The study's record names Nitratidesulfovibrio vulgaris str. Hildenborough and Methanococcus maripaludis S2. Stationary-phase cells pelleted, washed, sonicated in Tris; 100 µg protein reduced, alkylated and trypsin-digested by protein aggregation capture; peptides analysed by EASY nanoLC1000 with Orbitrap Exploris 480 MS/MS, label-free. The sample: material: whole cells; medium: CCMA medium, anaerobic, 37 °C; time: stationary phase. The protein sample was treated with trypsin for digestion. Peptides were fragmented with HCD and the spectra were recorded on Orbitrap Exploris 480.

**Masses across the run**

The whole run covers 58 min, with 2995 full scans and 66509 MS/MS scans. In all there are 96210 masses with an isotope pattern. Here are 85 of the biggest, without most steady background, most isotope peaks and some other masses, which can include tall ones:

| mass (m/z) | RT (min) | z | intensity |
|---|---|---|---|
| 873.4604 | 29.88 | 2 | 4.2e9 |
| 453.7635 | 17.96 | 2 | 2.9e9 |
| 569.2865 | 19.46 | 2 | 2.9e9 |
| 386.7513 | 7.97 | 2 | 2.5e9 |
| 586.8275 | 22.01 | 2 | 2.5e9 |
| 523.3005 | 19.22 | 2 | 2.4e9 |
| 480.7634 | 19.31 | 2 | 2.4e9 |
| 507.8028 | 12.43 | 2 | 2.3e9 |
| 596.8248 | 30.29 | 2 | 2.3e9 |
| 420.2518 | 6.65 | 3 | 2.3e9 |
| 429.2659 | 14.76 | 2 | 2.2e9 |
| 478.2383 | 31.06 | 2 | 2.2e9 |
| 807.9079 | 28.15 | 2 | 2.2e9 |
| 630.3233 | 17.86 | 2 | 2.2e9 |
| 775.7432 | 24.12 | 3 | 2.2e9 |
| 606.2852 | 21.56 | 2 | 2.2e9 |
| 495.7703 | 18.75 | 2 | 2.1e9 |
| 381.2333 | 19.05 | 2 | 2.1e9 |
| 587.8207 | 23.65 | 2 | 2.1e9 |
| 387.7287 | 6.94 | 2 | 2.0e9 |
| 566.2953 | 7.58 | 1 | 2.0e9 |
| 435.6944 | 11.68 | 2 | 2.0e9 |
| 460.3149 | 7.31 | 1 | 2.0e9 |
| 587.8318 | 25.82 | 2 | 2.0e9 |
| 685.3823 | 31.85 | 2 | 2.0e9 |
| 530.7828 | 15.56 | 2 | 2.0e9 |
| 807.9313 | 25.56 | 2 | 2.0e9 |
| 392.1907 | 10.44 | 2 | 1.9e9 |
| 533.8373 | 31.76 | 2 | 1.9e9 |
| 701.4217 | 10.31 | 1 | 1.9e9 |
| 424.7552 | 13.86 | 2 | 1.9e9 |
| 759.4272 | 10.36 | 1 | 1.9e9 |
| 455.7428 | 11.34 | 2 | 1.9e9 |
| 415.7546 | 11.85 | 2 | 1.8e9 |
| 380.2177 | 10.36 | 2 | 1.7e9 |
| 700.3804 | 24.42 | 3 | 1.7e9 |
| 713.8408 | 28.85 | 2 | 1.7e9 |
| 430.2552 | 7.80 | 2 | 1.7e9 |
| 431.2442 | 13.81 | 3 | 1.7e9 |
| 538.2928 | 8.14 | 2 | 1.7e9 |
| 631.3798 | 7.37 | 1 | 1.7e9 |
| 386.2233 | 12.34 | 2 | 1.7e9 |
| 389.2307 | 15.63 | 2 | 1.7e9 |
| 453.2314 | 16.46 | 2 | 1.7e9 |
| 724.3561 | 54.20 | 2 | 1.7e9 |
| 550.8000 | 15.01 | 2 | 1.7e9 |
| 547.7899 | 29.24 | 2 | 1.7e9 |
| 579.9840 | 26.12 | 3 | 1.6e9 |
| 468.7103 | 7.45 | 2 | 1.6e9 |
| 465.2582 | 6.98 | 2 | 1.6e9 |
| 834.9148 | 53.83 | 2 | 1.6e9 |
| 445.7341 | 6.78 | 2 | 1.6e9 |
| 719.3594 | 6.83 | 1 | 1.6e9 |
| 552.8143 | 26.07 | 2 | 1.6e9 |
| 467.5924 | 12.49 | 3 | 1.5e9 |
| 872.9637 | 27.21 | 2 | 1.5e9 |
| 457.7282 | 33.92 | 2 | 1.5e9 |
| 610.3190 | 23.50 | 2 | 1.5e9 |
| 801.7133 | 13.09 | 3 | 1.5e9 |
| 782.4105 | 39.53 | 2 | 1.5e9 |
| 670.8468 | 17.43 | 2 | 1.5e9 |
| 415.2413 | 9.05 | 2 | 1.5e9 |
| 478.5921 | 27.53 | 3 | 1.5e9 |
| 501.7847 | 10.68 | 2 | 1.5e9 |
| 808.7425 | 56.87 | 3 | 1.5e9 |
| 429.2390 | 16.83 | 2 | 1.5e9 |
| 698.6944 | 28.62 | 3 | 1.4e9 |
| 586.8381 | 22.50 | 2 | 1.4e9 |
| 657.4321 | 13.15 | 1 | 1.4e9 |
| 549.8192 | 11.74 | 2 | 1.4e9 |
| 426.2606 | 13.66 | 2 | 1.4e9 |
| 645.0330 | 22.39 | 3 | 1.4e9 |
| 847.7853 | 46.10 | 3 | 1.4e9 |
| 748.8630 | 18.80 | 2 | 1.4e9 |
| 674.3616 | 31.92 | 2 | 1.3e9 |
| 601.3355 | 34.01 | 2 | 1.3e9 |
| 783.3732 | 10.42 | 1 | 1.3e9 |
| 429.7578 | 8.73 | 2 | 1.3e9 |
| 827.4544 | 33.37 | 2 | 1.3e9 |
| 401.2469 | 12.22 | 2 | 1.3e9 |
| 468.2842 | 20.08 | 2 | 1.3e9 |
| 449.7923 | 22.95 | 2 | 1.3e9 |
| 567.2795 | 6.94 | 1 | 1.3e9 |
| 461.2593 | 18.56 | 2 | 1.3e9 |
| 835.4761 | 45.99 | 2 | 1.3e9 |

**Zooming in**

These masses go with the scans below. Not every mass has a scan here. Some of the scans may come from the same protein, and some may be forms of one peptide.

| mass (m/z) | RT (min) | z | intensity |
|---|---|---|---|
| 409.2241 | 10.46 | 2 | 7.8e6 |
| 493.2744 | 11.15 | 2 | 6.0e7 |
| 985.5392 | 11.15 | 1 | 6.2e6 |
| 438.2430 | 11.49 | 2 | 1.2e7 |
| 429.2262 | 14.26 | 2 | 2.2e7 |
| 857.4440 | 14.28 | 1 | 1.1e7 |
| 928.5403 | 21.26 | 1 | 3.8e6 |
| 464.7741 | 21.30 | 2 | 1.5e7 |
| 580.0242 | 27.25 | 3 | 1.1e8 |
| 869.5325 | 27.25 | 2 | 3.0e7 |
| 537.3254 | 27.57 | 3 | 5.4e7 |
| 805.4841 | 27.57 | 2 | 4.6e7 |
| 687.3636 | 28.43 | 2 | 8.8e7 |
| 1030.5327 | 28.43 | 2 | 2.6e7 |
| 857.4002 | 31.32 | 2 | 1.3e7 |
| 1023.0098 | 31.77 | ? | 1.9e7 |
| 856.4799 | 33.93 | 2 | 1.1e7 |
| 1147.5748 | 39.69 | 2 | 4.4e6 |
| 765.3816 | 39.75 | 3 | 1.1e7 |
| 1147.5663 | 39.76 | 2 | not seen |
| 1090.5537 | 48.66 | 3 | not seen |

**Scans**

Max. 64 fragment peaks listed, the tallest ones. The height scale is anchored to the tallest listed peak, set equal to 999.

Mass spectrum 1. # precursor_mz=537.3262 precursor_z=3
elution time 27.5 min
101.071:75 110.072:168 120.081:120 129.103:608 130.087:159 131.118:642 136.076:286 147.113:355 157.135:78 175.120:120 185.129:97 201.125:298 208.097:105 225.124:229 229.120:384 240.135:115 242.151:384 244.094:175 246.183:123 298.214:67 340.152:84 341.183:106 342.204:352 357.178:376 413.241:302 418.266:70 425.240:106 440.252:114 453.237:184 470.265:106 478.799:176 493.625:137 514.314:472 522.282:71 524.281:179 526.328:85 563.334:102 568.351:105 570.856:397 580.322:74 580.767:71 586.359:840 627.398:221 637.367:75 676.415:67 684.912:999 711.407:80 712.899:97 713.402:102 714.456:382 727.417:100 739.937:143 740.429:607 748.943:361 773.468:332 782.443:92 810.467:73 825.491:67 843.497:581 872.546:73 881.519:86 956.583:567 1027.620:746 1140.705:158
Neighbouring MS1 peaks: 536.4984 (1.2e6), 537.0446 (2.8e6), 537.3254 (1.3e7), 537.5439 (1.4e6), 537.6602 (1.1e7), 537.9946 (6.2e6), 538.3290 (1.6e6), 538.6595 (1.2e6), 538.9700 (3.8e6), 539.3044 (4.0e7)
Call: LQDLLALEKPATAVK, probability 99%
Peaks accounted for:
101.071:75[Q immonium] 110.072:168[?] 120.081:120[?] 129.103:608[y1-H2O] 130.087:159[y1-NH3] 131.118:642[?] 136.076:286[?] 147.113:355[y1] 157.135:78[internal LA-CO] 175.120:120[?] 185.129:97[internal LA] 201.125:298[y4-NH3^2+] 208.097:105[?] 225.124:229[b2-NH3] 229.120:384[internal DL] 240.135:115[?] 242.151:384[b2] 244.094:175[internal QD] 246.183:123[y2] 298.214:67[internal LLA] 340.152:84[b3-NH3] 341.183:106[internal PATA] 342.204:352[internal DLL] 357.178:376[b3] 413.241:302[internal DLLA] 418.266:70[y4] 425.240:106[?] 440.252:114[internal PATAV] 453.237:184[b4-NH3] 470.265:106[b4] 478.799:176[y9^2+] 493.625:137[?] 514.314:472[y10^2+] 522.282:71[?] 524.281:179[?] 526.328:85[?] 563.334:102[?] 568.351:105[y6-H2O] 570.856:397[y11^2+] 580.322:74[?] 580.767:71[?] 586.359:840[y6] 627.398:221[y12^2+] 637.367:75[?] 676.415:67[?] 684.912:999[y13^2+] 711.407:80[?] 712.899:97[?] 713.402:102[?] 714.456:382[y7] 727.417:100[?] 739.937:143[y14-H2O^2+] 740.429:607[y14-NH3^2+] 748.943:361[y14^2+] 773.468:332[?] 782.443:92[?] 810.467:73[?] 825.491:67[y8-H2O] 843.497:581[y8] 872.546:73[?] 881.519:86[?] 956.583:567[y9] 1027.620:746[y10] 1140.705:158[y11]

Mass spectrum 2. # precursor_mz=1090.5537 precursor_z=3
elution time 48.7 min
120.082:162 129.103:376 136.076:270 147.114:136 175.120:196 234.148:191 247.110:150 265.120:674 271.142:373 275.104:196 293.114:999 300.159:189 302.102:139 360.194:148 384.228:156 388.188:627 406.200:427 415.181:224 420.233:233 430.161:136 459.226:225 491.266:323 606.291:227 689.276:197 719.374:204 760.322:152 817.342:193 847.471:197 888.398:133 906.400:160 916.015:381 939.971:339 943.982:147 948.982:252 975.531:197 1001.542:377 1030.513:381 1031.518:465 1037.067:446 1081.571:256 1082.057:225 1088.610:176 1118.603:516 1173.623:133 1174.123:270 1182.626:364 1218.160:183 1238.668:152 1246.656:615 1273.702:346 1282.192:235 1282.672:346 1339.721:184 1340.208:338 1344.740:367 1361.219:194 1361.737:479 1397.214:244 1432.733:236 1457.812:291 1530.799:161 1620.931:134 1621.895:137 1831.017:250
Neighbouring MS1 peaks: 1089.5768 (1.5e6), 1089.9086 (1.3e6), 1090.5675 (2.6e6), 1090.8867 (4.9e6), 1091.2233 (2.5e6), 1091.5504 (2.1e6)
Call: EYLADDAGAQYAGNPLYLANALQKLDAWSK, probability 99%
Peaks accounted for:
120.082:162[?] 129.103:376[y1-H2O] 136.076:270[Y immonium] 147.114:136[y1] 175.120:196[?] 234.148:191[y2] 247.110:150[?] 265.120:674[a2] 271.142:373[?] 275.104:196[b2-H2O] 293.114:999[b2] 300.159:189[internal LAD] 302.102:139[internal ADD] 360.194:148[y6^2+] 384.228:156[?] 388.188:627[b3-H2O] 406.200:427[b3] 415.181:224[?] 420.233:233[y3] 430.161:136[?] 459.226:225[b4-H2O] 491.266:323[y4] 606.291:227[y5] 689.276:197[b6-H2O] 719.374:204[y6] 760.322:152[b7-H2O] 817.342:193[b8-H2O] 847.471:197[y7] 888.398:133[?] 906.400:160[b9] 916.015:381[y16^2+] 939.971:339[?] 943.982:147[?] 948.982:252[?] 975.531:197[y8] 1001.542:377[y18^2+] 1030.513:381[?] 1031.518:465[?] 1037.067:446[y19^2+] 1081.571:256[?] 1082.057:225[?] 1088.610:176[y9] 1118.603:516[y20^2+] 1173.623:133[y21-H2O^2+] 1174.123:270[y21-NH3^2+] 1182.626:364[y21^2+] 1218.160:183[y22^2+] 1238.668:152[?] 1246.656:615[y23^2+] 1273.702:346[y11] 1282.192:235[y24^2+] 1282.672:346[?] 1339.721:184[?] 1340.208:338[?] 1344.740:367[y12] 1361.219:194[?] 1361.737:479[?] 1397.214:244[y26^2+] 1432.733:236[y27^2+] 1457.812:291[y13] 1530.799:161[?] 1620.931:134[?] 1621.895:137[?] 1831.017:250[y16]

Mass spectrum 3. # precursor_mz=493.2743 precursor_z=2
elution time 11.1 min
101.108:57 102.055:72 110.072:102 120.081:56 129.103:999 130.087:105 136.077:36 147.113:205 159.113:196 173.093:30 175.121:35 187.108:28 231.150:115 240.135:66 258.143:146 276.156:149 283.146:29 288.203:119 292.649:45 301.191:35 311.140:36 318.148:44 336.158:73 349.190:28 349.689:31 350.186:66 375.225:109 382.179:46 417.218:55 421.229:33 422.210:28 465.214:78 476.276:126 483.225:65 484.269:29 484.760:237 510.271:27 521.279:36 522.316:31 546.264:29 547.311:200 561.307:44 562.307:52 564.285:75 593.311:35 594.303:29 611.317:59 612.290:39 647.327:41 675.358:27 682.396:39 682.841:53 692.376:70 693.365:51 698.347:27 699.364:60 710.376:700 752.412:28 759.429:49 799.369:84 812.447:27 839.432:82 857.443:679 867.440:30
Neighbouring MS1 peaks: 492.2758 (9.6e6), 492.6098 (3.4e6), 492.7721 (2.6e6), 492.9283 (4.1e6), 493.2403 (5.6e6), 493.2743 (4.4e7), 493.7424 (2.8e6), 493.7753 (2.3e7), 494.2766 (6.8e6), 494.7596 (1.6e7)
Call: KFYATVEK, probability 99%
Peaks accounted for:
101.108:57[a1] 102.055:72[E immonium] 110.072:102[?] 120.081:56[F immonium] 129.103:999[y1-H2O] 130.087:105[y1-NH3] 136.077:36[Y immonium] 147.113:205[y1] 159.113:196[?] 173.093:30[internal AT] 175.121:35[?] 187.108:28[?] 231.150:115[?] 240.135:66[?] 258.143:146[y2-H2O] 276.156:149[y2] 283.146:29[internal FY-CO] 288.203:119[?] 292.649:45[?] 301.191:35[?] 311.140:36[internal FY] 318.148:44[internal YAT-H2O] 336.158:73[internal YAT] 349.190:28[?] 349.689:31[?] 350.186:66[?] 375.225:109[y3] 382.179:46[internal FYA] 417.218:55[?] 421.229:33[b3-H2O] 422.210:28[b3-NH3] 465.214:78[?] 476.276:126[y4] 483.225:65[internal FYAT] 484.269:29[precursor-H2O^2+] 484.760:237[precursor-NH3^2+] 510.271:27[b4] 521.279:36[?] 522.316:31[?] 546.264:29[?] 547.311:200[y5] 561.307:44[?] 562.307:52[?] 564.285:75[?] 593.311:35[b5-H2O] 594.303:29[?] 611.317:59[b5] 612.290:39[?] 647.327:41[?] 675.358:27[?] 682.396:39[?] 682.841:53[?] 692.376:70[b6-H2O] 693.365:51[b6-NH3] 698.347:27[?] 699.364:60[?] 710.376:700[?] 752.412:28[?] 759.429:49[?] 799.369:84[?] 812.447:27[?] 839.432:82[b7] 857.443:679[y7] 867.440:30[?]

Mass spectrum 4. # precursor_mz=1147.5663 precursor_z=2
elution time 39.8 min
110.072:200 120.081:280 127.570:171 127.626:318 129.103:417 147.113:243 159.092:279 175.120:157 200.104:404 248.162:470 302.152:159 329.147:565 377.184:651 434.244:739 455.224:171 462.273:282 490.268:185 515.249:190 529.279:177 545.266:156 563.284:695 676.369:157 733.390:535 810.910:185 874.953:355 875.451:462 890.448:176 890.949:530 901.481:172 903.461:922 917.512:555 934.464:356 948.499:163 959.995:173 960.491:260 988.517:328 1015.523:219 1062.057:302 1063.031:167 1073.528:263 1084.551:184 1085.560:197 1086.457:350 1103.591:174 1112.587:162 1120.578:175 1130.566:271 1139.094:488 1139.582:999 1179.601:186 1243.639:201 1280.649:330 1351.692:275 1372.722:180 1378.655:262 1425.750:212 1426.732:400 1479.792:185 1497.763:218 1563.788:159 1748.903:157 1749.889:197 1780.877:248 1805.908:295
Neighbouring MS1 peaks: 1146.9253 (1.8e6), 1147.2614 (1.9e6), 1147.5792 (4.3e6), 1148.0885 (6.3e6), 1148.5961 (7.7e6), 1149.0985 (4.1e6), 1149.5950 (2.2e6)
Call: AQEVSPADAPMLHAMVDELAAK, probability 90%
Peaks accounted for:
110.072:200[H immonium] 120.081:280[?] 127.570:171[?] 127.626:318[?] 129.103:417[y1-H2O] 147.113:243[y1] 159.092:279[?] 175.120:157[?] 200.104:404[b2] 248.162:470[?] 302.152:159[?] 329.147:565[b3] 377.184:651[?] 434.244:739[?] 455.224:171[?] 462.273:282[?] 490.268:185[?] 515.249:190[b5] 529.279:177[?] 545.266:156[?] 563.284:695[?] 676.369:157[?] 733.390:535[?] 810.910:185[?] 874.953:355[?] 875.451:462[?] 890.448:176[y17^2+] 890.949:530[?] 901.481:172[?] 903.461:922[?] 917.512:555[?] 934.464:356[?] 948.499:163[?] 959.995:173[?] 960.491:260[?] 988.517:328[?] 1015.523:219[?] 1062.057:302[?] 1063.031:167[?] 1073.528:263[?] 1084.551:184[y10] 1085.560:197[y10 iso1] 1086.457:350[?] 1103.591:174[?] 1112.587:162[?] 1120.578:175[?] 1130.566:271[?] 1139.094:488[?] 1139.582:999[?] 1179.601:186[?] 1243.639:201[?] 1280.649:330[?] 1351.692:275[?] 1372.722:180[?] 1378.655:262[?] 1425.750:212[?] 1426.732:400[?] 1479.792:185[?] 1497.763:218[?] 1563.788:159[?] 1748.903:157[?] 1749.889:197[?] 1780.877:248[?] 1805.908:295[?]

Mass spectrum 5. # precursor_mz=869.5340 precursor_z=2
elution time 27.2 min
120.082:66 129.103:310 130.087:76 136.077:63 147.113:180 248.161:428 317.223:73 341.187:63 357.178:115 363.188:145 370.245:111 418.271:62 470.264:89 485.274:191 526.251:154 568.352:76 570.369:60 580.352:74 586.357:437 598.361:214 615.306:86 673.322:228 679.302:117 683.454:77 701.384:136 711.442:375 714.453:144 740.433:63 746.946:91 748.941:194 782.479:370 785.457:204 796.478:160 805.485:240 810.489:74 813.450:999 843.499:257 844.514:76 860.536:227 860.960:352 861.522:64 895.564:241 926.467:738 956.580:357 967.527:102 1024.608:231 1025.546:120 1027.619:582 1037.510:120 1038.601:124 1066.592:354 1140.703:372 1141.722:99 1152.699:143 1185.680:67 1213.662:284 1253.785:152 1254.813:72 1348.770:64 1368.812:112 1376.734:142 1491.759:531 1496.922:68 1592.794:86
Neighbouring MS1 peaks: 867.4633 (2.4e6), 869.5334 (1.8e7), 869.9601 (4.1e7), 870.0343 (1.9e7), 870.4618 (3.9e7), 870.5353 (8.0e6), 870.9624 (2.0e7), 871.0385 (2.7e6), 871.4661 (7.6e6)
Relative to scan 1, the neutral mass is about 128.10 Da heavier. Recurring here: scan 1's y4, y6, y7, y8, y9, y10, y11 and y14^2+. Moved by the same mass: scan 1's b2 to 370.245 (b3 here), b3 to 485.274 (b4 here), b4 to 598.361 (b5 here).
Call: KLQDLLALEKPATAVK, probability 99%
Peaks accounted for:
120.082:66[?] 129.103:310[y1-H2O] 130.087:76[y1-NH3] 136.077:63[?] 147.113:180[y1] 248.161:428[?] 317.223:73[y3] 341.187:63[?] 357.178:115[internal LQD] 363.188:145[?] 370.245:111[b3] 418.271:62[y4] 470.264:89[internal LQDL] 485.274:191[b4] 526.251:154[?] 568.352:76[y6-H2O] 570.369:60[?] 580.352:74[b5-H2O] 586.357:437[y6] 598.361:214[b5] 615.306:86[?] 673.322:228[?] 679.302:117[?] 683.454:77[?] 701.384:136[?] 711.442:375[b6] 714.453:144[y7] 740.433:63[y14-NH3^2+] 746.946:91[b14^2+] 748.941:194[y14^2+] 782.479:370[b7] 785.457:204[?] 796.478:160[b15^2+] 805.485:240[y15^2+] 810.489:74[?] 813.450:999[?] 843.499:257[y8] 844.514:76[?] 860.536:227[?] 860.960:352[?] 861.522:64[?] 895.564:241[b8] 926.467:738[?] 956.580:357[y9] 967.527:102[?] 1024.608:231[b9] 1025.546:120[?] 1027.619:582[y10] 1037.510:120[?] 1038.601:124[?] 1066.592:354[?] 1140.703:372[y11] 1141.722:99[?] 1152.699:143[b10] 1185.680:67[?] 1213.662:284[?] 1253.785:152[y12] 1254.813:72[?] 1348.770:64[?] 1368.812:112[y13] 1376.734:142[?] 1491.759:531[?] 1496.922:68[?] 1592.794:86[?]
Likely also present: LRSEEVVPGVFYDTK (2+), giving y2 = 248.161, y3 = 363.188, y4 = 526.251, y5 = 673.322, b7 = 813.450, y8 = 926.467, b9 = 967.527, b10 = 1066.592, b11 = 1213.662, b12 = 1376.734, b13 = 1491.759, b14 = 1592.794

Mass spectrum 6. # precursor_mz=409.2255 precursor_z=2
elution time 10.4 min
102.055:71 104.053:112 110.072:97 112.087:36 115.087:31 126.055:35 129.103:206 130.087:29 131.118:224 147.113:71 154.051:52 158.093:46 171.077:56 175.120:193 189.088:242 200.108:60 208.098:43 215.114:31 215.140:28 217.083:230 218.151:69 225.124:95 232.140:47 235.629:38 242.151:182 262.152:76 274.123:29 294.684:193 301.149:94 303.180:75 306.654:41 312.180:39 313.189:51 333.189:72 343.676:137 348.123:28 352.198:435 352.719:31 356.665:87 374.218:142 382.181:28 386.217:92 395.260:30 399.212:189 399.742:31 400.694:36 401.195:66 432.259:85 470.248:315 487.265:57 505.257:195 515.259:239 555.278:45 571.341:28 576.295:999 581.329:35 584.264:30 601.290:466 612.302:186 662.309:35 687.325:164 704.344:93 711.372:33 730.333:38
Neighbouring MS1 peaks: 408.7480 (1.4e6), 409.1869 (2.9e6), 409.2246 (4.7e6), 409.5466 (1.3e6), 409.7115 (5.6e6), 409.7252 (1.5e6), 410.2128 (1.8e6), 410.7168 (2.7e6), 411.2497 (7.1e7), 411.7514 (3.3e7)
Call: LQAMAAGR, probability 99%
Peaks accounted for:
102.055:71[?] 104.053:112[M immonium] 110.072:97[?] 112.087:36[R-NH3 immonium] 115.087:31[?] 126.055:35[?] 129.103:206[?] 130.087:29[?] 131.118:224[?] 147.113:71[?] 154.051:52[?] 158.093:46[y1-NH3] 171.077:56[?] 175.120:193[y1] 189.088:242[?] 200.108:60[?] 208.098:43[?] 215.114:31[y2-NH3] 215.140:28[?] 217.083:230[?] 218.151:69[?] 225.124:95[b2-NH3] 232.140:47[y2] 235.629:38[?] 242.151:182[b2] 262.152:76[?] 274.123:29[internal AMA] 294.684:193[?] 301.149:94[?] 303.180:75[y3] 306.654:41[?] 312.180:39[?] 313.189:51[b3] 333.189:72[?] 343.676:137[?] 348.123:28[?] 352.198:435[?] 352.719:31[?] 356.665:87[?] 374.218:142[y4] 382.181:28[?] 386.217:92[?] 395.260:30[?] 399.212:189[?] 399.742:31[?] 400.694:36[?] 401.195:66[?] 432.259:85[?] 470.248:315[?] 487.265:57[?] 505.257:195[y5] 515.259:239[?] 555.278:45[?] 571.341:28[?] 576.295:999[y6] 581.329:35[?] 584.264:30[?] 601.290:466[?] 612.302:186[?] 662.309:35[?] 687.325:164[y7-NH3] 704.344:93[y7] 711.372:33[?] 730.333:38[?]

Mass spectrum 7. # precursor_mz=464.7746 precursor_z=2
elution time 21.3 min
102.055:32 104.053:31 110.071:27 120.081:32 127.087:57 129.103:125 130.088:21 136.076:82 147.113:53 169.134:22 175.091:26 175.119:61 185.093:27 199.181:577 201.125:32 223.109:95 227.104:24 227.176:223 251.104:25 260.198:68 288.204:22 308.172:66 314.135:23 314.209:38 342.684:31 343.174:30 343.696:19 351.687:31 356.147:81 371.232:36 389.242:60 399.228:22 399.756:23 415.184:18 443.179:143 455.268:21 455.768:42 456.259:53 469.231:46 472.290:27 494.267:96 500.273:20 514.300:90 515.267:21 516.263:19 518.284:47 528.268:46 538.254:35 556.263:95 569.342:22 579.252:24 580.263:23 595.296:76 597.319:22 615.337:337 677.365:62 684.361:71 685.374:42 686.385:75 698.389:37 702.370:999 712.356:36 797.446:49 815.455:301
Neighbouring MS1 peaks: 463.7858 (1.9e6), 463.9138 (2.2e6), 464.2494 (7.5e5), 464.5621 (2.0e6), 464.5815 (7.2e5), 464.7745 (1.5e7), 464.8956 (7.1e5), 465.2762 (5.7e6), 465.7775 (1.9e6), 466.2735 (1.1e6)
Call: ILSPEELK, probability 99%
Peaks accounted for:
102.055:32[E immonium] 104.053:31[?] 110.071:27[?] 120.081:32[?] 127.087:57[?] 129.103:125[y1-H2O] 130.088:21[y1-NH3] 136.076:82[?] 147.113:53[y1] 169.134:22[?] 175.091:26[?] 175.119:61[?] 185.093:27[internal SP] 199.181:577[a2] 201.125:32[internal LS] 223.109:95[?] 227.104:24[internal PE] 227.176:223[b2] 251.104:25[?] 260.198:68[y2] 288.204:22[?] 308.172:66[y5^2+] 314.135:23[internal SPE] 314.209:38[b3] 342.684:31[y6-H2O^2+] 343.174:30[y6-NH3^2+] 343.696:19[?] 351.687:31[y6^2+] 356.147:81[internal PEE] 371.232:36[y3-H2O] 389.242:60[y3] 399.228:22[y7-H2O^2+] 399.756:23[?] 415.184:18[?] 443.179:143[internal SPEE] 455.268:21[?] 455.768:42[precursor-H2O^2+] 456.259:53[precursor-NH3^2+] 469.231:46[internal PEEL] 472.290:27[?] 494.267:96[?] 500.273:20[y4-H2O] 514.300:90[?] 515.267:21[?] 516.263:19[?] 518.284:47[y4] 528.268:46[?] 538.254:35[?] 556.263:95[?] 569.342:22[?] 579.252:24[?] 580.263:23[?] 595.296:76[?] 597.319:22[?] 615.337:337[y5] 677.365:62[?] 684.361:71[y6-H2O] 685.374:42[?] 686.385:75[?] 698.389:37[?] 702.370:999[y6] 712.356:36[?] 797.446:49[y7-H2O] 815.455:301[y7]

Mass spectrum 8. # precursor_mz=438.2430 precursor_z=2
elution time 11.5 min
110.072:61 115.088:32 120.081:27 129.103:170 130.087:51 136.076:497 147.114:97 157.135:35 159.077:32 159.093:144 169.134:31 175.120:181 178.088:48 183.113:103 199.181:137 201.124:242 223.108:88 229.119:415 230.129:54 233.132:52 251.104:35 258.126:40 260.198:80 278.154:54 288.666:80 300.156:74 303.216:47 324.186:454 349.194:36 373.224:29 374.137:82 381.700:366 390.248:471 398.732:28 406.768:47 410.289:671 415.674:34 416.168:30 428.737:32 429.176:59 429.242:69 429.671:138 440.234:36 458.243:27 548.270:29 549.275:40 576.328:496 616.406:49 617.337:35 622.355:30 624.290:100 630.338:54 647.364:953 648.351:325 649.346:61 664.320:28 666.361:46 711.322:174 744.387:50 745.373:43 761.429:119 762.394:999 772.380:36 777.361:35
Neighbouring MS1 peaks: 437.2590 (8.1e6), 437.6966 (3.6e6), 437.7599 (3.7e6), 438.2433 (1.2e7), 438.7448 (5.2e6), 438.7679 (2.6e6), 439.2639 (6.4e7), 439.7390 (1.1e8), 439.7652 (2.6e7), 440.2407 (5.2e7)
Call: LDAWSKR, probability 99%
Peaks accounted for:
110.072:61[?] 115.088:32[?] 120.081:27[?] 129.103:170[?] 130.087:51[?] 136.076:497[?] 147.114:97[?] 157.135:35[?] 159.077:32[?] 159.093:144[W immonium] 169.134:31[?] 175.120:181[y1] 178.088:48[?] 183.113:103[?] 199.181:137[?] 201.124:242[a2] 223.108:88[?] 229.119:415[b2] 230.129:54[internal AW-CO] 233.132:52[?] 251.104:35[?] 258.126:40[internal AW] 260.198:80[?] 278.154:54[?] 288.666:80[y4^2+] 300.156:74[b3] 303.216:47[y2] 324.186:454[y5^2+] 349.194:36[?] 373.224:29[y3-NH3] 374.137:82[?] 381.700:366[y6^2+] 390.248:471[y3] 398.732:28[?] 406.768:47[?] 410.289:671[?] 415.674:34[?] 416.168:30[?] 428.737:32[?] 429.176:59[?] 429.242:69[?] 429.671:138[?] 440.234:36[?] 458.243:27[?] 548.270:29[?] 549.275:40[?] 576.328:496[y4] 616.406:49[?] 617.337:35[?] 622.355:30[?] 624.290:100[?] 630.338:54[y5-NH3] 647.364:953[y5] 648.351:325[?] 649.346:61[?] 664.320:28[?] 666.361:46[?] 711.322:174[?] 744.387:50[y6-H2O] 745.373:43[y6-NH3] 761.429:119[?] 762.394:999[y6] 772.380:36[?] 777.361:35[?]

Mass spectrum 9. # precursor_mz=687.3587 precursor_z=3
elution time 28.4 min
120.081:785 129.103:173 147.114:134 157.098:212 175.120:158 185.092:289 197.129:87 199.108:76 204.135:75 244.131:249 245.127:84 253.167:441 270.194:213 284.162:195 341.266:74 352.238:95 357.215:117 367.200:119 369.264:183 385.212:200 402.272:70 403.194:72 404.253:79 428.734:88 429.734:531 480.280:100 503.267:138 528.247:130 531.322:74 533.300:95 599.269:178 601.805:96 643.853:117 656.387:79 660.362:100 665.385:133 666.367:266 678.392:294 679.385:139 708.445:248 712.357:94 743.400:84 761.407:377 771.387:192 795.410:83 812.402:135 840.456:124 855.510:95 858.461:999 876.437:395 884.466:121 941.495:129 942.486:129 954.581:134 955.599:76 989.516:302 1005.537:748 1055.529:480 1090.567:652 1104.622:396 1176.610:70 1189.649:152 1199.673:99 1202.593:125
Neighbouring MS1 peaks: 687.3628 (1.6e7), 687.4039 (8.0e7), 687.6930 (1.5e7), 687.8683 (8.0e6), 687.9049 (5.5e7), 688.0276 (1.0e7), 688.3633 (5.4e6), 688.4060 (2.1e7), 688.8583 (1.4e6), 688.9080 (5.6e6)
Call: SGVLYHNLGNFPTEEAAIK, probability 99%
Peaks accounted for:
120.081:785[F immonium] 129.103:173[y1-H2O] 147.114:134[y1] 157.098:212[internal GV] 175.120:158[?] 185.092:289[?] 197.129:87[?] 199.108:76[internal PT] 204.135:75[?] 244.131:249[b3] 245.127:84[?] 253.167:441[?] 270.194:213[?] 284.162:195[?] 341.266:74[?] 352.238:95[?] 357.215:117[b4] 367.200:119[?] 369.264:183[?] 385.212:200[?] 402.272:70[y4] 403.194:72[?] 404.253:79[?] 428.734:88[?] 429.734:531[y8^2+] 480.280:100[?] 503.267:138[y9^2+] 528.247:130[?] 531.322:74[y5] 533.300:95[?] 599.269:178[internal PTEEAA] 601.805:96[b11^2+] 643.853:117[?] 656.387:79[?] 660.362:100[y6] 665.385:133[?] 666.367:266[?] 678.392:294[?] 679.385:139[?] 708.445:248[?] 712.357:94[?] 743.400:84[y7-H2O] 761.407:377[y7] 771.387:192[b7] 795.410:83[?] 812.402:135[?] 840.456:124[y8-H2O] 855.510:95[?] 858.461:999[y8] 876.437:395[?] 884.466:121[b8] 941.495:129[b9] 942.486:129[?] 954.581:134[?] 955.599:76[?] 989.516:302[?] 1005.537:748[y9] 1055.529:480[b10] 1090.567:652[?] 1104.622:396[?] 1176.610:70[y11] 1189.649:152[?] 1199.673:99[?] 1202.593:125[b11]
Likely also present: SPVTIDIDESIGK (2+), giving b2 = 185.092, y2 = 204.135, b3 = 284.162, b4 = 385.212, y4 = 404.253, y5 = 533.300, y8 = 876.437, y9 = 989.516, y10 = 1090.567

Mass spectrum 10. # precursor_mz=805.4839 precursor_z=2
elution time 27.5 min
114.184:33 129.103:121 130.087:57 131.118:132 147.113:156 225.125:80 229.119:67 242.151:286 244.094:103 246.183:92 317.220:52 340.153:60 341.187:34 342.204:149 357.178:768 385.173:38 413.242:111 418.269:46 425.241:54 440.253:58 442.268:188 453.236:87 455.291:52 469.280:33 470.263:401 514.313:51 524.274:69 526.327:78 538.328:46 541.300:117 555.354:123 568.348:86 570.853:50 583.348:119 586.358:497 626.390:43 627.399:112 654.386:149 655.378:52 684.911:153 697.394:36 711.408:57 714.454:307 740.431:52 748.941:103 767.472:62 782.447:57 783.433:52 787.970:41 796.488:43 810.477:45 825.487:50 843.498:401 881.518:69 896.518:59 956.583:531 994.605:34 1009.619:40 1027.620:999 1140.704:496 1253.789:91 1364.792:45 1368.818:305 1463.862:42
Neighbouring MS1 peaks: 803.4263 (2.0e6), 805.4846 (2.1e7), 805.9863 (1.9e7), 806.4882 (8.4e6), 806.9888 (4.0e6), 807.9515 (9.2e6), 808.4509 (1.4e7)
Same neutral mass as scan 1, at another charge and at about the same time. The peaks in common include scan 1's y9, y10, y10^2+, y11, y11^2+, y12^2+, y13^2+ and y14^2+.
Call: LQDLLALEKPATAVK, probability 99%
Peaks accounted for:
114.184:33[?] 129.103:121[y1-H2O] 130.087:57[y1-NH3] 131.118:132[?] 147.113:156[y1] 225.125:80[b2-NH3] 229.119:67[internal DL] 242.151:286[b2] 244.094:103[internal QD] 246.183:92[y2] 317.220:52[y3] 340.153:60[b3-NH3] 341.187:34[internal PATA] 342.204:149[internal DLL] 357.178:768[b3] 385.173:38[?] 413.242:111[internal DLLA] 418.269:46[y4] 425.241:54[?] 440.253:58[internal PATAV] 442.268:188[a4] 453.236:87[b4-NH3] 455.291:52[?] 469.280:33[?] 470.263:401[b4] 514.313:51[y10^2+] 524.274:69[?] 526.327:78[?] 538.328:46[?] 541.300:117[?] 555.354:123[a5] 568.348:86[y6-H2O] 570.853:50[y11^2+] 583.348:119[b5] 586.358:497[y6] 626.390:43[a6] 627.399:112[y12^2+] 654.386:149[b6] 655.378:52[?] 684.911:153[y13^2+] 697.394:36[?] 711.408:57[?] 714.454:307[y7] 740.431:52[y14-NH3^2+] 748.941:103[y14^2+] 767.472:62[b7] 782.447:57[?] 783.433:52[?] 787.970:41[?] 796.488:43[?] 810.477:45[?] 825.487:50[y8-H2O] 843.498:401[y8] 881.518:69[?] 896.518:59[b8] 956.583:531[y9] 994.605:34[?] 1009.619:40[?] 1027.620:999[y10] 1140.704:496[y11] 1253.789:91[y12] 1364.792:45[b13] 1368.818:305[y13] 1463.862:42[b14]

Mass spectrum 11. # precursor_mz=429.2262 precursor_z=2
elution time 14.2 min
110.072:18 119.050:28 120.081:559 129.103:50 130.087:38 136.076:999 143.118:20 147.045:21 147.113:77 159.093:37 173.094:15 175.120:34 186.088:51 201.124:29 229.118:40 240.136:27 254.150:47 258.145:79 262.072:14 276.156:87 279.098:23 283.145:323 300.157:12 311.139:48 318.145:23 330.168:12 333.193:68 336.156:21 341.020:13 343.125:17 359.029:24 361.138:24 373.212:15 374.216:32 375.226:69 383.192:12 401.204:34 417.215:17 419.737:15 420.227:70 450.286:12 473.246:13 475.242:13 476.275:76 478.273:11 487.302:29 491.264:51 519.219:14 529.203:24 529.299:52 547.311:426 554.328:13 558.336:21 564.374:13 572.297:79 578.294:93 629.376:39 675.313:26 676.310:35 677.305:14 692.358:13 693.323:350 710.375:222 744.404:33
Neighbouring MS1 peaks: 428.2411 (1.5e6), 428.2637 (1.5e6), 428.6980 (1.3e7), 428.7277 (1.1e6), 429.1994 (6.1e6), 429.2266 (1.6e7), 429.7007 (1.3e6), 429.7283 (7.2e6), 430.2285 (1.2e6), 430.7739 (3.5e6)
Relative to scan 3, the neutral mass is about 128.10 Da lighter. Recurring here: that scan's y1, y2, y3, y4 and y5.
Call: FYATVEK, probability 99%
Peaks accounted for:
110.072:18[?] 119.050:28[?] 120.081:559[F immonium] 129.103:50[y1-H2O] 130.087:38[y1-NH3] 136.076:999[Y immonium] 143.118:20[?] 147.045:21[?] 147.113:77[y1] 159.093:37[?] 173.094:15[internal AT] 175.120:34[?] 186.088:51[?] 201.124:29[internal TV] 229.118:40[internal VE] 240.136:27[?] 254.150:47[?] 258.145:79[y2-H2O] 262.072:14[?] 276.156:87[y2] 279.098:23[?] 283.145:323[a2] 300.157:12[?] 311.139:48[b2] 318.145:23[internal YAT-H2O] 330.168:12[internal TVE] 333.193:68[?] 336.156:21[internal YAT] 341.020:13[?] 343.125:17[?] 359.029:24[?] 361.138:24[?] 373.212:15[?] 374.216:32[?] 375.226:69[y3] 383.192:12[?] 401.204:34[internal ATVE] 417.215:17[?] 419.737:15[?] 420.227:70[?] 450.286:12[?] 473.246:13[?] 475.242:13[?] 476.275:76[y4] 478.273:11[?] 487.302:29[?] 491.264:51[?] 519.219:14[?] 529.203:24[?] 529.299:52[y5-H2O] 547.311:426[y5] 554.328:13[?] 558.336:21[?] 564.374:13[?] 572.297:79[?] 578.294:93[?] 629.376:39[?] 675.313:26[?] 676.310:35[?] 677.305:14[?] 692.358:13[y6-H2O] 693.323:350[b6-H2O] 710.375:222[y6] 744.404:33[?]

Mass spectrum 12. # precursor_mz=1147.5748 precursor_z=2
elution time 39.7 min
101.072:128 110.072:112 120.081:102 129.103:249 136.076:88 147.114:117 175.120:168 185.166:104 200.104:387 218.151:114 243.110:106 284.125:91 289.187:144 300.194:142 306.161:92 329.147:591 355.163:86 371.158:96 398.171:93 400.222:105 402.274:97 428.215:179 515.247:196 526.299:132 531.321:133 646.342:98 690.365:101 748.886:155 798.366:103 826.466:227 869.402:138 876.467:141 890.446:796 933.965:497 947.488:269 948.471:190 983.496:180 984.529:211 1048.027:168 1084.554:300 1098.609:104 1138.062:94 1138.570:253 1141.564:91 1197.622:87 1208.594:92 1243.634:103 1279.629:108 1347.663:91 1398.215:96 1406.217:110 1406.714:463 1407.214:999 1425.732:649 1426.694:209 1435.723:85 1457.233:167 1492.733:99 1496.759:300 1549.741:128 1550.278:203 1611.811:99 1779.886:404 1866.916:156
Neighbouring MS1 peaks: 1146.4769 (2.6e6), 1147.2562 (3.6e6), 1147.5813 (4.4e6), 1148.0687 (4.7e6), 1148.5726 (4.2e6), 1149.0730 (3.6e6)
Same precursor as scan 4 and at about the same time. Recurring here: that scan's b2, b3, b5, y1, y10 and y17^2+.
Call: AQEVSPADAPMLHAMVDELAAK, probability 99%
Peaks accounted for:
101.072:128[Q immonium] 110.072:112[H immonium] 120.081:102[?] 129.103:249[y1-H2O] 136.076:88[?] 147.114:117[y1] 175.120:168[?] 185.166:104[?] 200.104:387[b2] 218.151:114[y2] 243.110:106[?] 284.125:91[internal PAD] 289.187:144[y3] 300.194:142[?] 306.161:92[?] 329.147:591[b3] 355.163:86[internal PADA] 371.158:96[internal SPAD] 398.171:93[?] 400.222:105[a4] 402.274:97[y4] 428.215:179[b4] 515.247:196[b5] 526.299:132[?] 531.321:133[y5] 646.342:98[y6] 690.365:101[?] 748.886:155[y14^2+] 798.366:103[b8] 826.466:227[?] 869.402:138[b9] 876.467:141[y8] 890.446:796[y17^2+] 933.965:497[y18^2+] 947.488:269[y9] 948.471:190[?] 983.496:180[y19^2+] 984.529:211[?] 1048.027:168[y20^2+] 1084.554:300[y10] 1098.609:104[?] 1138.062:94[?] 1138.570:253[precursor-H2O^2+] 1141.564:91[?] 1197.622:87[y11] 1208.594:92[?] 1243.634:103[?] 1279.629:108[?] 1347.663:91[b13] 1398.215:96[?] 1406.217:110[?] 1406.714:463[?] 1407.214:999[?] 1425.732:649[y13] 1426.694:209[?] 1435.723:85[?] 1457.233:167[?] 1492.733:99[?] 1496.759:300[y14] 1549.741:128[b15] 1550.278:203[?] 1611.811:99[y15] 1779.886:404[y17] 1866.916:156[y18]

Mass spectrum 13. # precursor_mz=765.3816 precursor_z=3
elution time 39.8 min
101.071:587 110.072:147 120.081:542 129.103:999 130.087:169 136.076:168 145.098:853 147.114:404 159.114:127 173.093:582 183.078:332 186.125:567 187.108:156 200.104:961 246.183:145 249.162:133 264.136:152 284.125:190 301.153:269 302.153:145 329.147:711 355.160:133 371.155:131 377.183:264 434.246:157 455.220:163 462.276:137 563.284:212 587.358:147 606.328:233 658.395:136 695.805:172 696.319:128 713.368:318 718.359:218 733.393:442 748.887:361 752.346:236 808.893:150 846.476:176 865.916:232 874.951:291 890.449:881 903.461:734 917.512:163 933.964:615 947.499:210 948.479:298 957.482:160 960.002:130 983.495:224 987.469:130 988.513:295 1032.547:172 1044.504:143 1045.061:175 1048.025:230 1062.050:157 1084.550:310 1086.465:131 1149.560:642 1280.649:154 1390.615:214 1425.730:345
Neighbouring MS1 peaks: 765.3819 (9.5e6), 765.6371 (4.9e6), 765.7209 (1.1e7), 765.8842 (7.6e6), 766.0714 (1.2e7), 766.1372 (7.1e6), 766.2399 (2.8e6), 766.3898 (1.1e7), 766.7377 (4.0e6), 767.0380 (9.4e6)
The same neutral mass as scan 4, at another charge and at about the same time. Shared peaks include scan 4's b2, b3, y1, y10 and y17^2+.
Call: AQEVSPADAPMLHAMVDELAAK, probability 90%
Peaks accounted for:
101.071:587[Q immonium] 110.072:147[H immonium] 120.081:542[?] 129.103:999[y1-H2O] 130.087:169[y1-NH3] 136.076:168[?] 145.098:853[y3^2+] 147.114:404[y1] 159.114:127[?] 173.093:582[?] 183.078:332[b2-NH3] 186.125:567[?] 187.108:156[?] 200.104:961[b2] 246.183:145[?] 249.162:133[?] 264.136:152[?] 284.125:190[internal PAD] 301.153:269[a3] 302.153:145[internal AMV] 329.147:711[b3] 355.160:133[?] 371.155:131[?] 377.183:264[?] 434.246:157[?] 455.220:163[?] 462.276:137[?] 563.284:212[?] 587.358:147[?] 606.328:233[?] 658.395:136[?] 695.805:172[?] 696.319:128[?] 713.368:318[y13^2+] 718.359:218[?] 733.393:442[?] 748.887:361[y14^2+] 752.346:236[?] 808.893:150[?] 846.476:176[?] 865.916:232[?] 874.951:291[?] 890.449:881[y17^2+] 903.461:734[?] 917.512:163[?] 933.964:615[y18^2+] 947.499:210[y9] 948.479:298[?] 957.482:160[?] 960.002:130[?] 983.495:224[y19^2+] 987.469:130[?] 988.513:295[?] 1032.547:172[?] 1044.504:143[?] 1045.061:175[?] 1048.025:230[y20^2+] 1062.050:157[?] 1084.550:310[y10] 1086.465:131[?] 1149.560:642[?] 1280.649:154[?] 1390.615:214[?] 1425.730:345[y13]

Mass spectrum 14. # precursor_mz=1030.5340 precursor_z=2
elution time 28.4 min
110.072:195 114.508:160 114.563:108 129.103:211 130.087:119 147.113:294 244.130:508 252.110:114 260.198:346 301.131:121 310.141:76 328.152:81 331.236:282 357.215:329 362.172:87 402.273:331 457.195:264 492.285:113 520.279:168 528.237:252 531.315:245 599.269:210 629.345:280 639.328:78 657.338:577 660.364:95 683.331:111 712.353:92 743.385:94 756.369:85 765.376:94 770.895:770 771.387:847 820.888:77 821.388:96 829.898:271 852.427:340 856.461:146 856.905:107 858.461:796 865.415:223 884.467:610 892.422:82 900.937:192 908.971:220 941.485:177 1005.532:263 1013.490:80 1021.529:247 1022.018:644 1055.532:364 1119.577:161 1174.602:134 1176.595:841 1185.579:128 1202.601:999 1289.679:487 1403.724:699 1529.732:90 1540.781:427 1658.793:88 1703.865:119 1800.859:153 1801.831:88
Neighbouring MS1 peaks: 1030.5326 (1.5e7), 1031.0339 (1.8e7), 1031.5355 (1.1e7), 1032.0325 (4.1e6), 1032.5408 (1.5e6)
The same neutral mass as scan 9, at another charge and at about the same time. The peaks in common include scan 9's b11, y1, y4, y5, y6, y8, y9 and y11.
Call: SGVLYHNLGNFPTEEAAIK, probability 99%
Peaks accounted for:
110.072:195[H immonium] 114.508:160[?] 114.563:108[?] 129.103:211[y1-H2O] 130.087:119[y1-NH3] 147.113:294[y1] 244.130:508[b3] 252.110:114[internal HN] 260.198:346[y2] 301.131:121[internal YH] 310.141:76[internal PTE-H2O] 328.152:81[internal PTE] 331.236:282[y3] 357.215:329[b4] 362.172:87[?] 402.273:331[y4] 457.195:264[internal PTEE] 492.285:113[a5] 520.279:168[b5] 528.237:252[?] 531.315:245[y5] 599.269:210[internal PTEEAA] 629.345:280[a6] 639.328:78[b6-H2O] 657.338:577[b6] 660.364:95[y6] 683.331:111[?] 712.353:92[?] 743.385:94[a7] 756.369:85[b14-H2O^2+] 765.376:94[b14^2+] 770.895:770[y14^2+] 771.387:847[b7] 820.888:77[b15-H2O^2+] 821.388:96[b15-NH3^2+] 829.898:271[b15^2+] 852.427:340[y15^2+] 856.461:146[?] 856.905:107[b16-NH3^2+] 858.461:796[y8] 865.415:223[b16^2+] 884.467:610[b8] 892.422:82[b17-NH3^2+] 900.937:192[b17^2+] 908.971:220[y16^2+] 941.485:177[b9] 1005.532:263[y9] 1013.490:80[?] 1021.529:247[precursor-H2O^2+] 1022.018:644[precursor-NH3^2+] 1055.532:364[b10] 1119.577:161[y10] 1174.602:134[a11] 1176.595:841[y11] 1185.579:128[b11-NH3] 1202.601:999[b11] 1289.679:487[y12] 1403.724:699[y13] 1529.732:90[b14] 1540.781:427[y14] 1658.793:88[b15] 1703.865:119[?] 1800.859:153[b17] 1801.831:88[?]

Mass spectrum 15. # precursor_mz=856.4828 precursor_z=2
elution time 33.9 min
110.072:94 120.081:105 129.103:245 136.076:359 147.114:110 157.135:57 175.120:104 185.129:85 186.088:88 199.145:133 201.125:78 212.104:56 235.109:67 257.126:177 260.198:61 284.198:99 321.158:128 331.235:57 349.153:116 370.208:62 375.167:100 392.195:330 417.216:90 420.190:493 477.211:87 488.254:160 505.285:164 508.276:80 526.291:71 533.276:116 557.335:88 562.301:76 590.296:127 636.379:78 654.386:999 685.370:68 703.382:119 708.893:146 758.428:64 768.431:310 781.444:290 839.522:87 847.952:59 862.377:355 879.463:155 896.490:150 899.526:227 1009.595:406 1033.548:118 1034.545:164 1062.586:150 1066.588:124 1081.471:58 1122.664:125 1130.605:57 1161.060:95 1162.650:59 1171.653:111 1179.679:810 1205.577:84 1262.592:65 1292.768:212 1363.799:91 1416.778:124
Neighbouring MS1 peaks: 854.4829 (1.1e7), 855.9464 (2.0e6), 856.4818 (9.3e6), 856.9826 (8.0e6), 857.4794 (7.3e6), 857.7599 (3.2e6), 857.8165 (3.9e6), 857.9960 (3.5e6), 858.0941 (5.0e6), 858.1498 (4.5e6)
Call: GGAYAIGILQNPPEALK, probability 99%
Peaks accounted for:
110.072:94[?] 120.081:105[?] 129.103:245[y1-H2O] 136.076:359[Y immonium] 147.114:110[y1] 157.135:57[internal AI-CO] 175.120:104[?] 185.129:85[internal AI] 186.088:88[b3] 199.145:133[?] 201.125:78[?] 212.104:56[internal NP] 235.109:67[internal AY] 257.126:177[?] 260.198:61[y2] 284.198:99[internal IGI] 321.158:128[a4] 331.235:57[y3] 349.153:116[b4] 370.208:62[?] 375.167:100[?] 392.195:330[a5] 417.216:90[?] 420.190:493[b5] 477.211:87[?] 488.254:160[?] 505.285:164[y9^2+] 508.276:80[internal PPEAL] 526.291:71[?] 533.276:116[b6] 557.335:88[y5] 562.301:76[a7] 590.296:127[b7] 636.379:78[y6-H2O] 654.386:999[y6] 685.370:68[b8-H2O] 703.382:119[b8] 708.893:146[?] 758.428:64[?] 768.431:310[y7] 781.444:290[?] 839.522:87[?] 847.952:59[?] 862.377:355[?] 879.463:155[y8-NH3] 896.490:150[y8] 899.526:227[?] 1009.595:406[?] 1033.548:118[?] 1034.545:164[?] 1062.586:150[?] 1066.588:124[?] 1081.471:58[?] 1122.664:125[y10] 1130.605:57[?] 1161.060:95[?] 1162.650:59[y11-NH3] 1171.653:111[?] 1179.679:810[y11] 1205.577:84[?] 1262.592:65[?] 1292.768:212[y12] 1363.799:91[y13] 1416.778:124[?]

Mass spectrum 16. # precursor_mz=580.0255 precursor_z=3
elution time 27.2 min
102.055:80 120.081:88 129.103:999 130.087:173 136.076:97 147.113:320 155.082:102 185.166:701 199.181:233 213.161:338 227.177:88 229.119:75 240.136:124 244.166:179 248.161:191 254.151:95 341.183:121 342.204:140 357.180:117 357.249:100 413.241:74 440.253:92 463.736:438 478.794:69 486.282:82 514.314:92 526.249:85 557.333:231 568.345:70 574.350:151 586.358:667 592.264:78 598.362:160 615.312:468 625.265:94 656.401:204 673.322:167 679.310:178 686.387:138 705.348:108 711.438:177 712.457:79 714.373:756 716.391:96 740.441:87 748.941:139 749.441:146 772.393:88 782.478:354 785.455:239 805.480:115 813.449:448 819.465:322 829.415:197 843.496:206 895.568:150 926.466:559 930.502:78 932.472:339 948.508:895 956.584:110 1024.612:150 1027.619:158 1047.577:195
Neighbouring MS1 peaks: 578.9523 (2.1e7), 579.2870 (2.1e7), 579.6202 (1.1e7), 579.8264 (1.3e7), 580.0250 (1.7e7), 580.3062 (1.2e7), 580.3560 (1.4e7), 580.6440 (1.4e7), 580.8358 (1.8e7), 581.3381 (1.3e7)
The same neutral mass as scan 5, at another charge and at about the same time. Recurring here: that scan's b9, y1, y6, y8, y9, y10, y14^2+ and y15^2+.
Call: KLQDLLALEKPATAVK, probability 99%
Peaks accounted for:
102.055:80[E immonium] 120.081:88[?] 129.103:999[y1-H2O] 130.087:173[y1-NH3] 136.076:97[?] 147.113:320[y1] 155.082:102[?] 185.166:701[?] 199.181:233[?] 213.161:338[?] 227.177:88[?] 229.119:75[?] 240.136:124[?] 244.166:179[?] 248.161:191[?] 254.151:95[?] 341.183:121[internal PATA] 342.204:140[?] 357.180:117[internal LQD] 357.249:100[?] 413.241:74[y8-H2O^2+] 440.253:92[internal PATAV] 463.736:438[?] 478.794:69[y9^2+] 486.282:82[?] 514.314:92[y10^2+] 526.249:85[?] 557.333:231[?] 568.345:70[y6-H2O] 574.350:151[precursor-NH3^3+] 586.358:667[y6] 592.264:78[?] 598.362:160[b5] 615.312:468[?] 625.265:94[?] 656.401:204[?] 673.322:167[?] 679.310:178[?] 686.387:138[?] 705.348:108[?] 711.438:177[b6] 712.457:79[?] 714.373:756[?] 716.391:96[?] 740.441:87[?] 748.941:139[y14^2+] 749.441:146[y14^2+ iso1] 772.393:88[?] 782.478:354[b7] 785.455:239[?] 805.480:115[y15^2+] 813.449:448[?] 819.465:322[?] 829.415:197[?] 843.496:206[y8] 895.568:150[b8] 926.466:559[?] 930.502:78[?] 932.472:339[?] 948.508:895[?] 956.584:110[y9] 1024.612:150[b9] 1027.619:158[y10] 1047.577:195[?]
Likely also present: IVEYVAELPK (2+), giving b2 = 213.161, y2 = 244.166, b3 = 342.204, y3 = 357.249, y5 = 557.333, y6 = 656.401, y7 = 819.465, y8 = 948.508, y9 = 1047.577

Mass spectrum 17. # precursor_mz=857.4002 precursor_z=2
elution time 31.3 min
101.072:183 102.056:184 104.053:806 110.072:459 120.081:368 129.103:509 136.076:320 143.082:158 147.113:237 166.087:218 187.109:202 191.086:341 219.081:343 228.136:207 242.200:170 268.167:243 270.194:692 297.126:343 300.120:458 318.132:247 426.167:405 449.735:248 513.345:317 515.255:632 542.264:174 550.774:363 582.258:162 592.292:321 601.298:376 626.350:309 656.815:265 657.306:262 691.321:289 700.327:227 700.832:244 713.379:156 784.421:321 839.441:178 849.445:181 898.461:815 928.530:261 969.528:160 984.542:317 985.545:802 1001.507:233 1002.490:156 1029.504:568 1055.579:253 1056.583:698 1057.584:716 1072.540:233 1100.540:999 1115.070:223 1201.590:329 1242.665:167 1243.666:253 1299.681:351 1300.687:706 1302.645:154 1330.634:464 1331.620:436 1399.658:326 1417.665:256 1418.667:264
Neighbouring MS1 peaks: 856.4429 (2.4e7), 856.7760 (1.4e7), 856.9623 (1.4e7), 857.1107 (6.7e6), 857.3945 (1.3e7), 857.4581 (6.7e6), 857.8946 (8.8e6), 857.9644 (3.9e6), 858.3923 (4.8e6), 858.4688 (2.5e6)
Call: RIPMQSANMATESMF, probability 99%
Peaks accounted for:
101.072:183[Q immonium] 102.056:184[E immonium] 104.053:806[M immonium] 110.072:459[?] 120.081:368[F immonium] 129.103:509[?] 136.076:320[?] 143.082:158[?] 147.113:237[?] 166.087:218[y1] 187.109:202[?] 191.086:341[internal SM-CO] 219.081:343[internal SM] 228.136:207[?] 242.200:170[a2] 268.167:243[?] 270.194:692[b2] 297.126:343[y2] 300.120:458[internal TES-H2O] 318.132:247[internal TES] 426.167:405[?] 449.735:248[b8^2+] 513.345:317[?] 515.255:632[b9^2+] 542.264:174[b10-NH3^2+] 550.774:363[b10^2+] 582.258:162[?] 592.292:321[b11-H2O^2+] 601.298:376[b11^2+] 626.350:309[b5] 656.815:265[b12-H2O^2+] 657.306:262[b12-NH3^2+] 691.321:289[?] 700.327:227[b13-H2O^2+] 700.832:244[b13-H2O^2+ iso1] 713.379:156[b6] 784.421:321[b7] 839.441:178[?] 849.445:181[?] 898.461:815[b8] 928.530:261[?] 969.528:160[?] 984.542:317[?] 985.545:802[?] 1001.507:233[a9] 1002.490:156[?] 1029.504:568[b9] 1055.579:253[?] 1056.583:698[?] 1057.584:716[?] 1072.540:233[a10] 1100.540:999[b10] 1115.070:223[?] 1201.590:329[b11] 1242.665:167[?] 1243.666:253[?] 1299.681:351[?] 1300.687:706[?] 1302.645:154[a12] 1330.634:464[b12] 1331.620:436[?] 1399.658:326[b13-H2O] 1417.665:256[b13] 1418.667:264[b13 iso1]

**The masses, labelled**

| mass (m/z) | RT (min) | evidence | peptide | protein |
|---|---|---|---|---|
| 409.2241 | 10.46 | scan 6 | LQAMAAGR | htpX |
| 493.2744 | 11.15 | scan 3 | KFYATVEK | Conserved hypothetical archaeal protein (Q6LWR9) |
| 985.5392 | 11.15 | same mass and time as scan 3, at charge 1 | KFYATVEK | Conserved hypothetical archaeal protein (Q6LWR9) |
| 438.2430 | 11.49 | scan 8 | LDAWSKR | htpX |
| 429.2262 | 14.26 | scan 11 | FYATVEK | Conserved hypothetical archaeal protein (Q6LWR9) |
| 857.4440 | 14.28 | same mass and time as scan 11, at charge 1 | FYATVEK | Conserved hypothetical archaeal protein (Q6LWR9) |
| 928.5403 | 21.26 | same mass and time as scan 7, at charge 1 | ILSPEELK | htpX |
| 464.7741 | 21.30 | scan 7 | ILSPEELK | htpX |
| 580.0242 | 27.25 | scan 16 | KLQDLLALEKPATAVK | Conserved hypothetical archaeal protein (Q6LWR9) |
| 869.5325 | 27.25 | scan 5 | KLQDLLALEKPATAVK | Conserved hypothetical archaeal protein (Q6LWR9) |
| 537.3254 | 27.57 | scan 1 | LQDLLALEKPATAVK | Conserved hypothetical archaeal protein (Q6LWR9) |
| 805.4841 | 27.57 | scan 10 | LQDLLALEKPATAVK | Conserved hypothetical archaeal protein (Q6LWR9) |
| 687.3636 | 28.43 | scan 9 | SGVLYHNLGNFPTEEAAIK | Conserved hypothetical archaeal protein (Q6LWR9) |
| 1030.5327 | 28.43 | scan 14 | SGVLYHNLGNFPTEEAAIK | Conserved hypothetical archaeal protein (Q6LWR9) |
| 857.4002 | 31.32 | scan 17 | RIPMQSANMATESMF | htpX |
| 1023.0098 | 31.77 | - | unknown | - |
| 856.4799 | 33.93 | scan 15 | GGAYAIGILQNPPEALK | Conserved hypothetical archaeal protein (Q6LWR9) |
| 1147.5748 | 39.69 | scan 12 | AQEVSPADAPMLHAMVDELAAK | htpX |
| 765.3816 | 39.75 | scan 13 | AQEVSPADAPMLHAMVDELAAK | htpX |
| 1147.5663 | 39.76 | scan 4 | AQEVSPADAPMLHAMVDELAAK | htpX |
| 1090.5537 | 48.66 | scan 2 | EYLADDAGAQYAGNPLYLANALQKLDAWSK | htpX |

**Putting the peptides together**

- Scans 1, 3, 5, 9, 10, 11, 14, 15 and 16: 6 peptides of Conserved hypothetical archaeal protein (MMP1637, Q6LWR9, Methanococcus maripaludis). These scans cover residues 12-27, 61-68 and 73-108 of its 230 residues.
- Scans 2, 4, 6, 7, 8, 12, 13 and 17: 6 peptides of Protease HtpX homolog (htpX, Q728V8, Nitratidesulfovibrio vulgaris). These scans cover residues 59-80, 119-126, 207-251 and 278-285 of its 286 residues.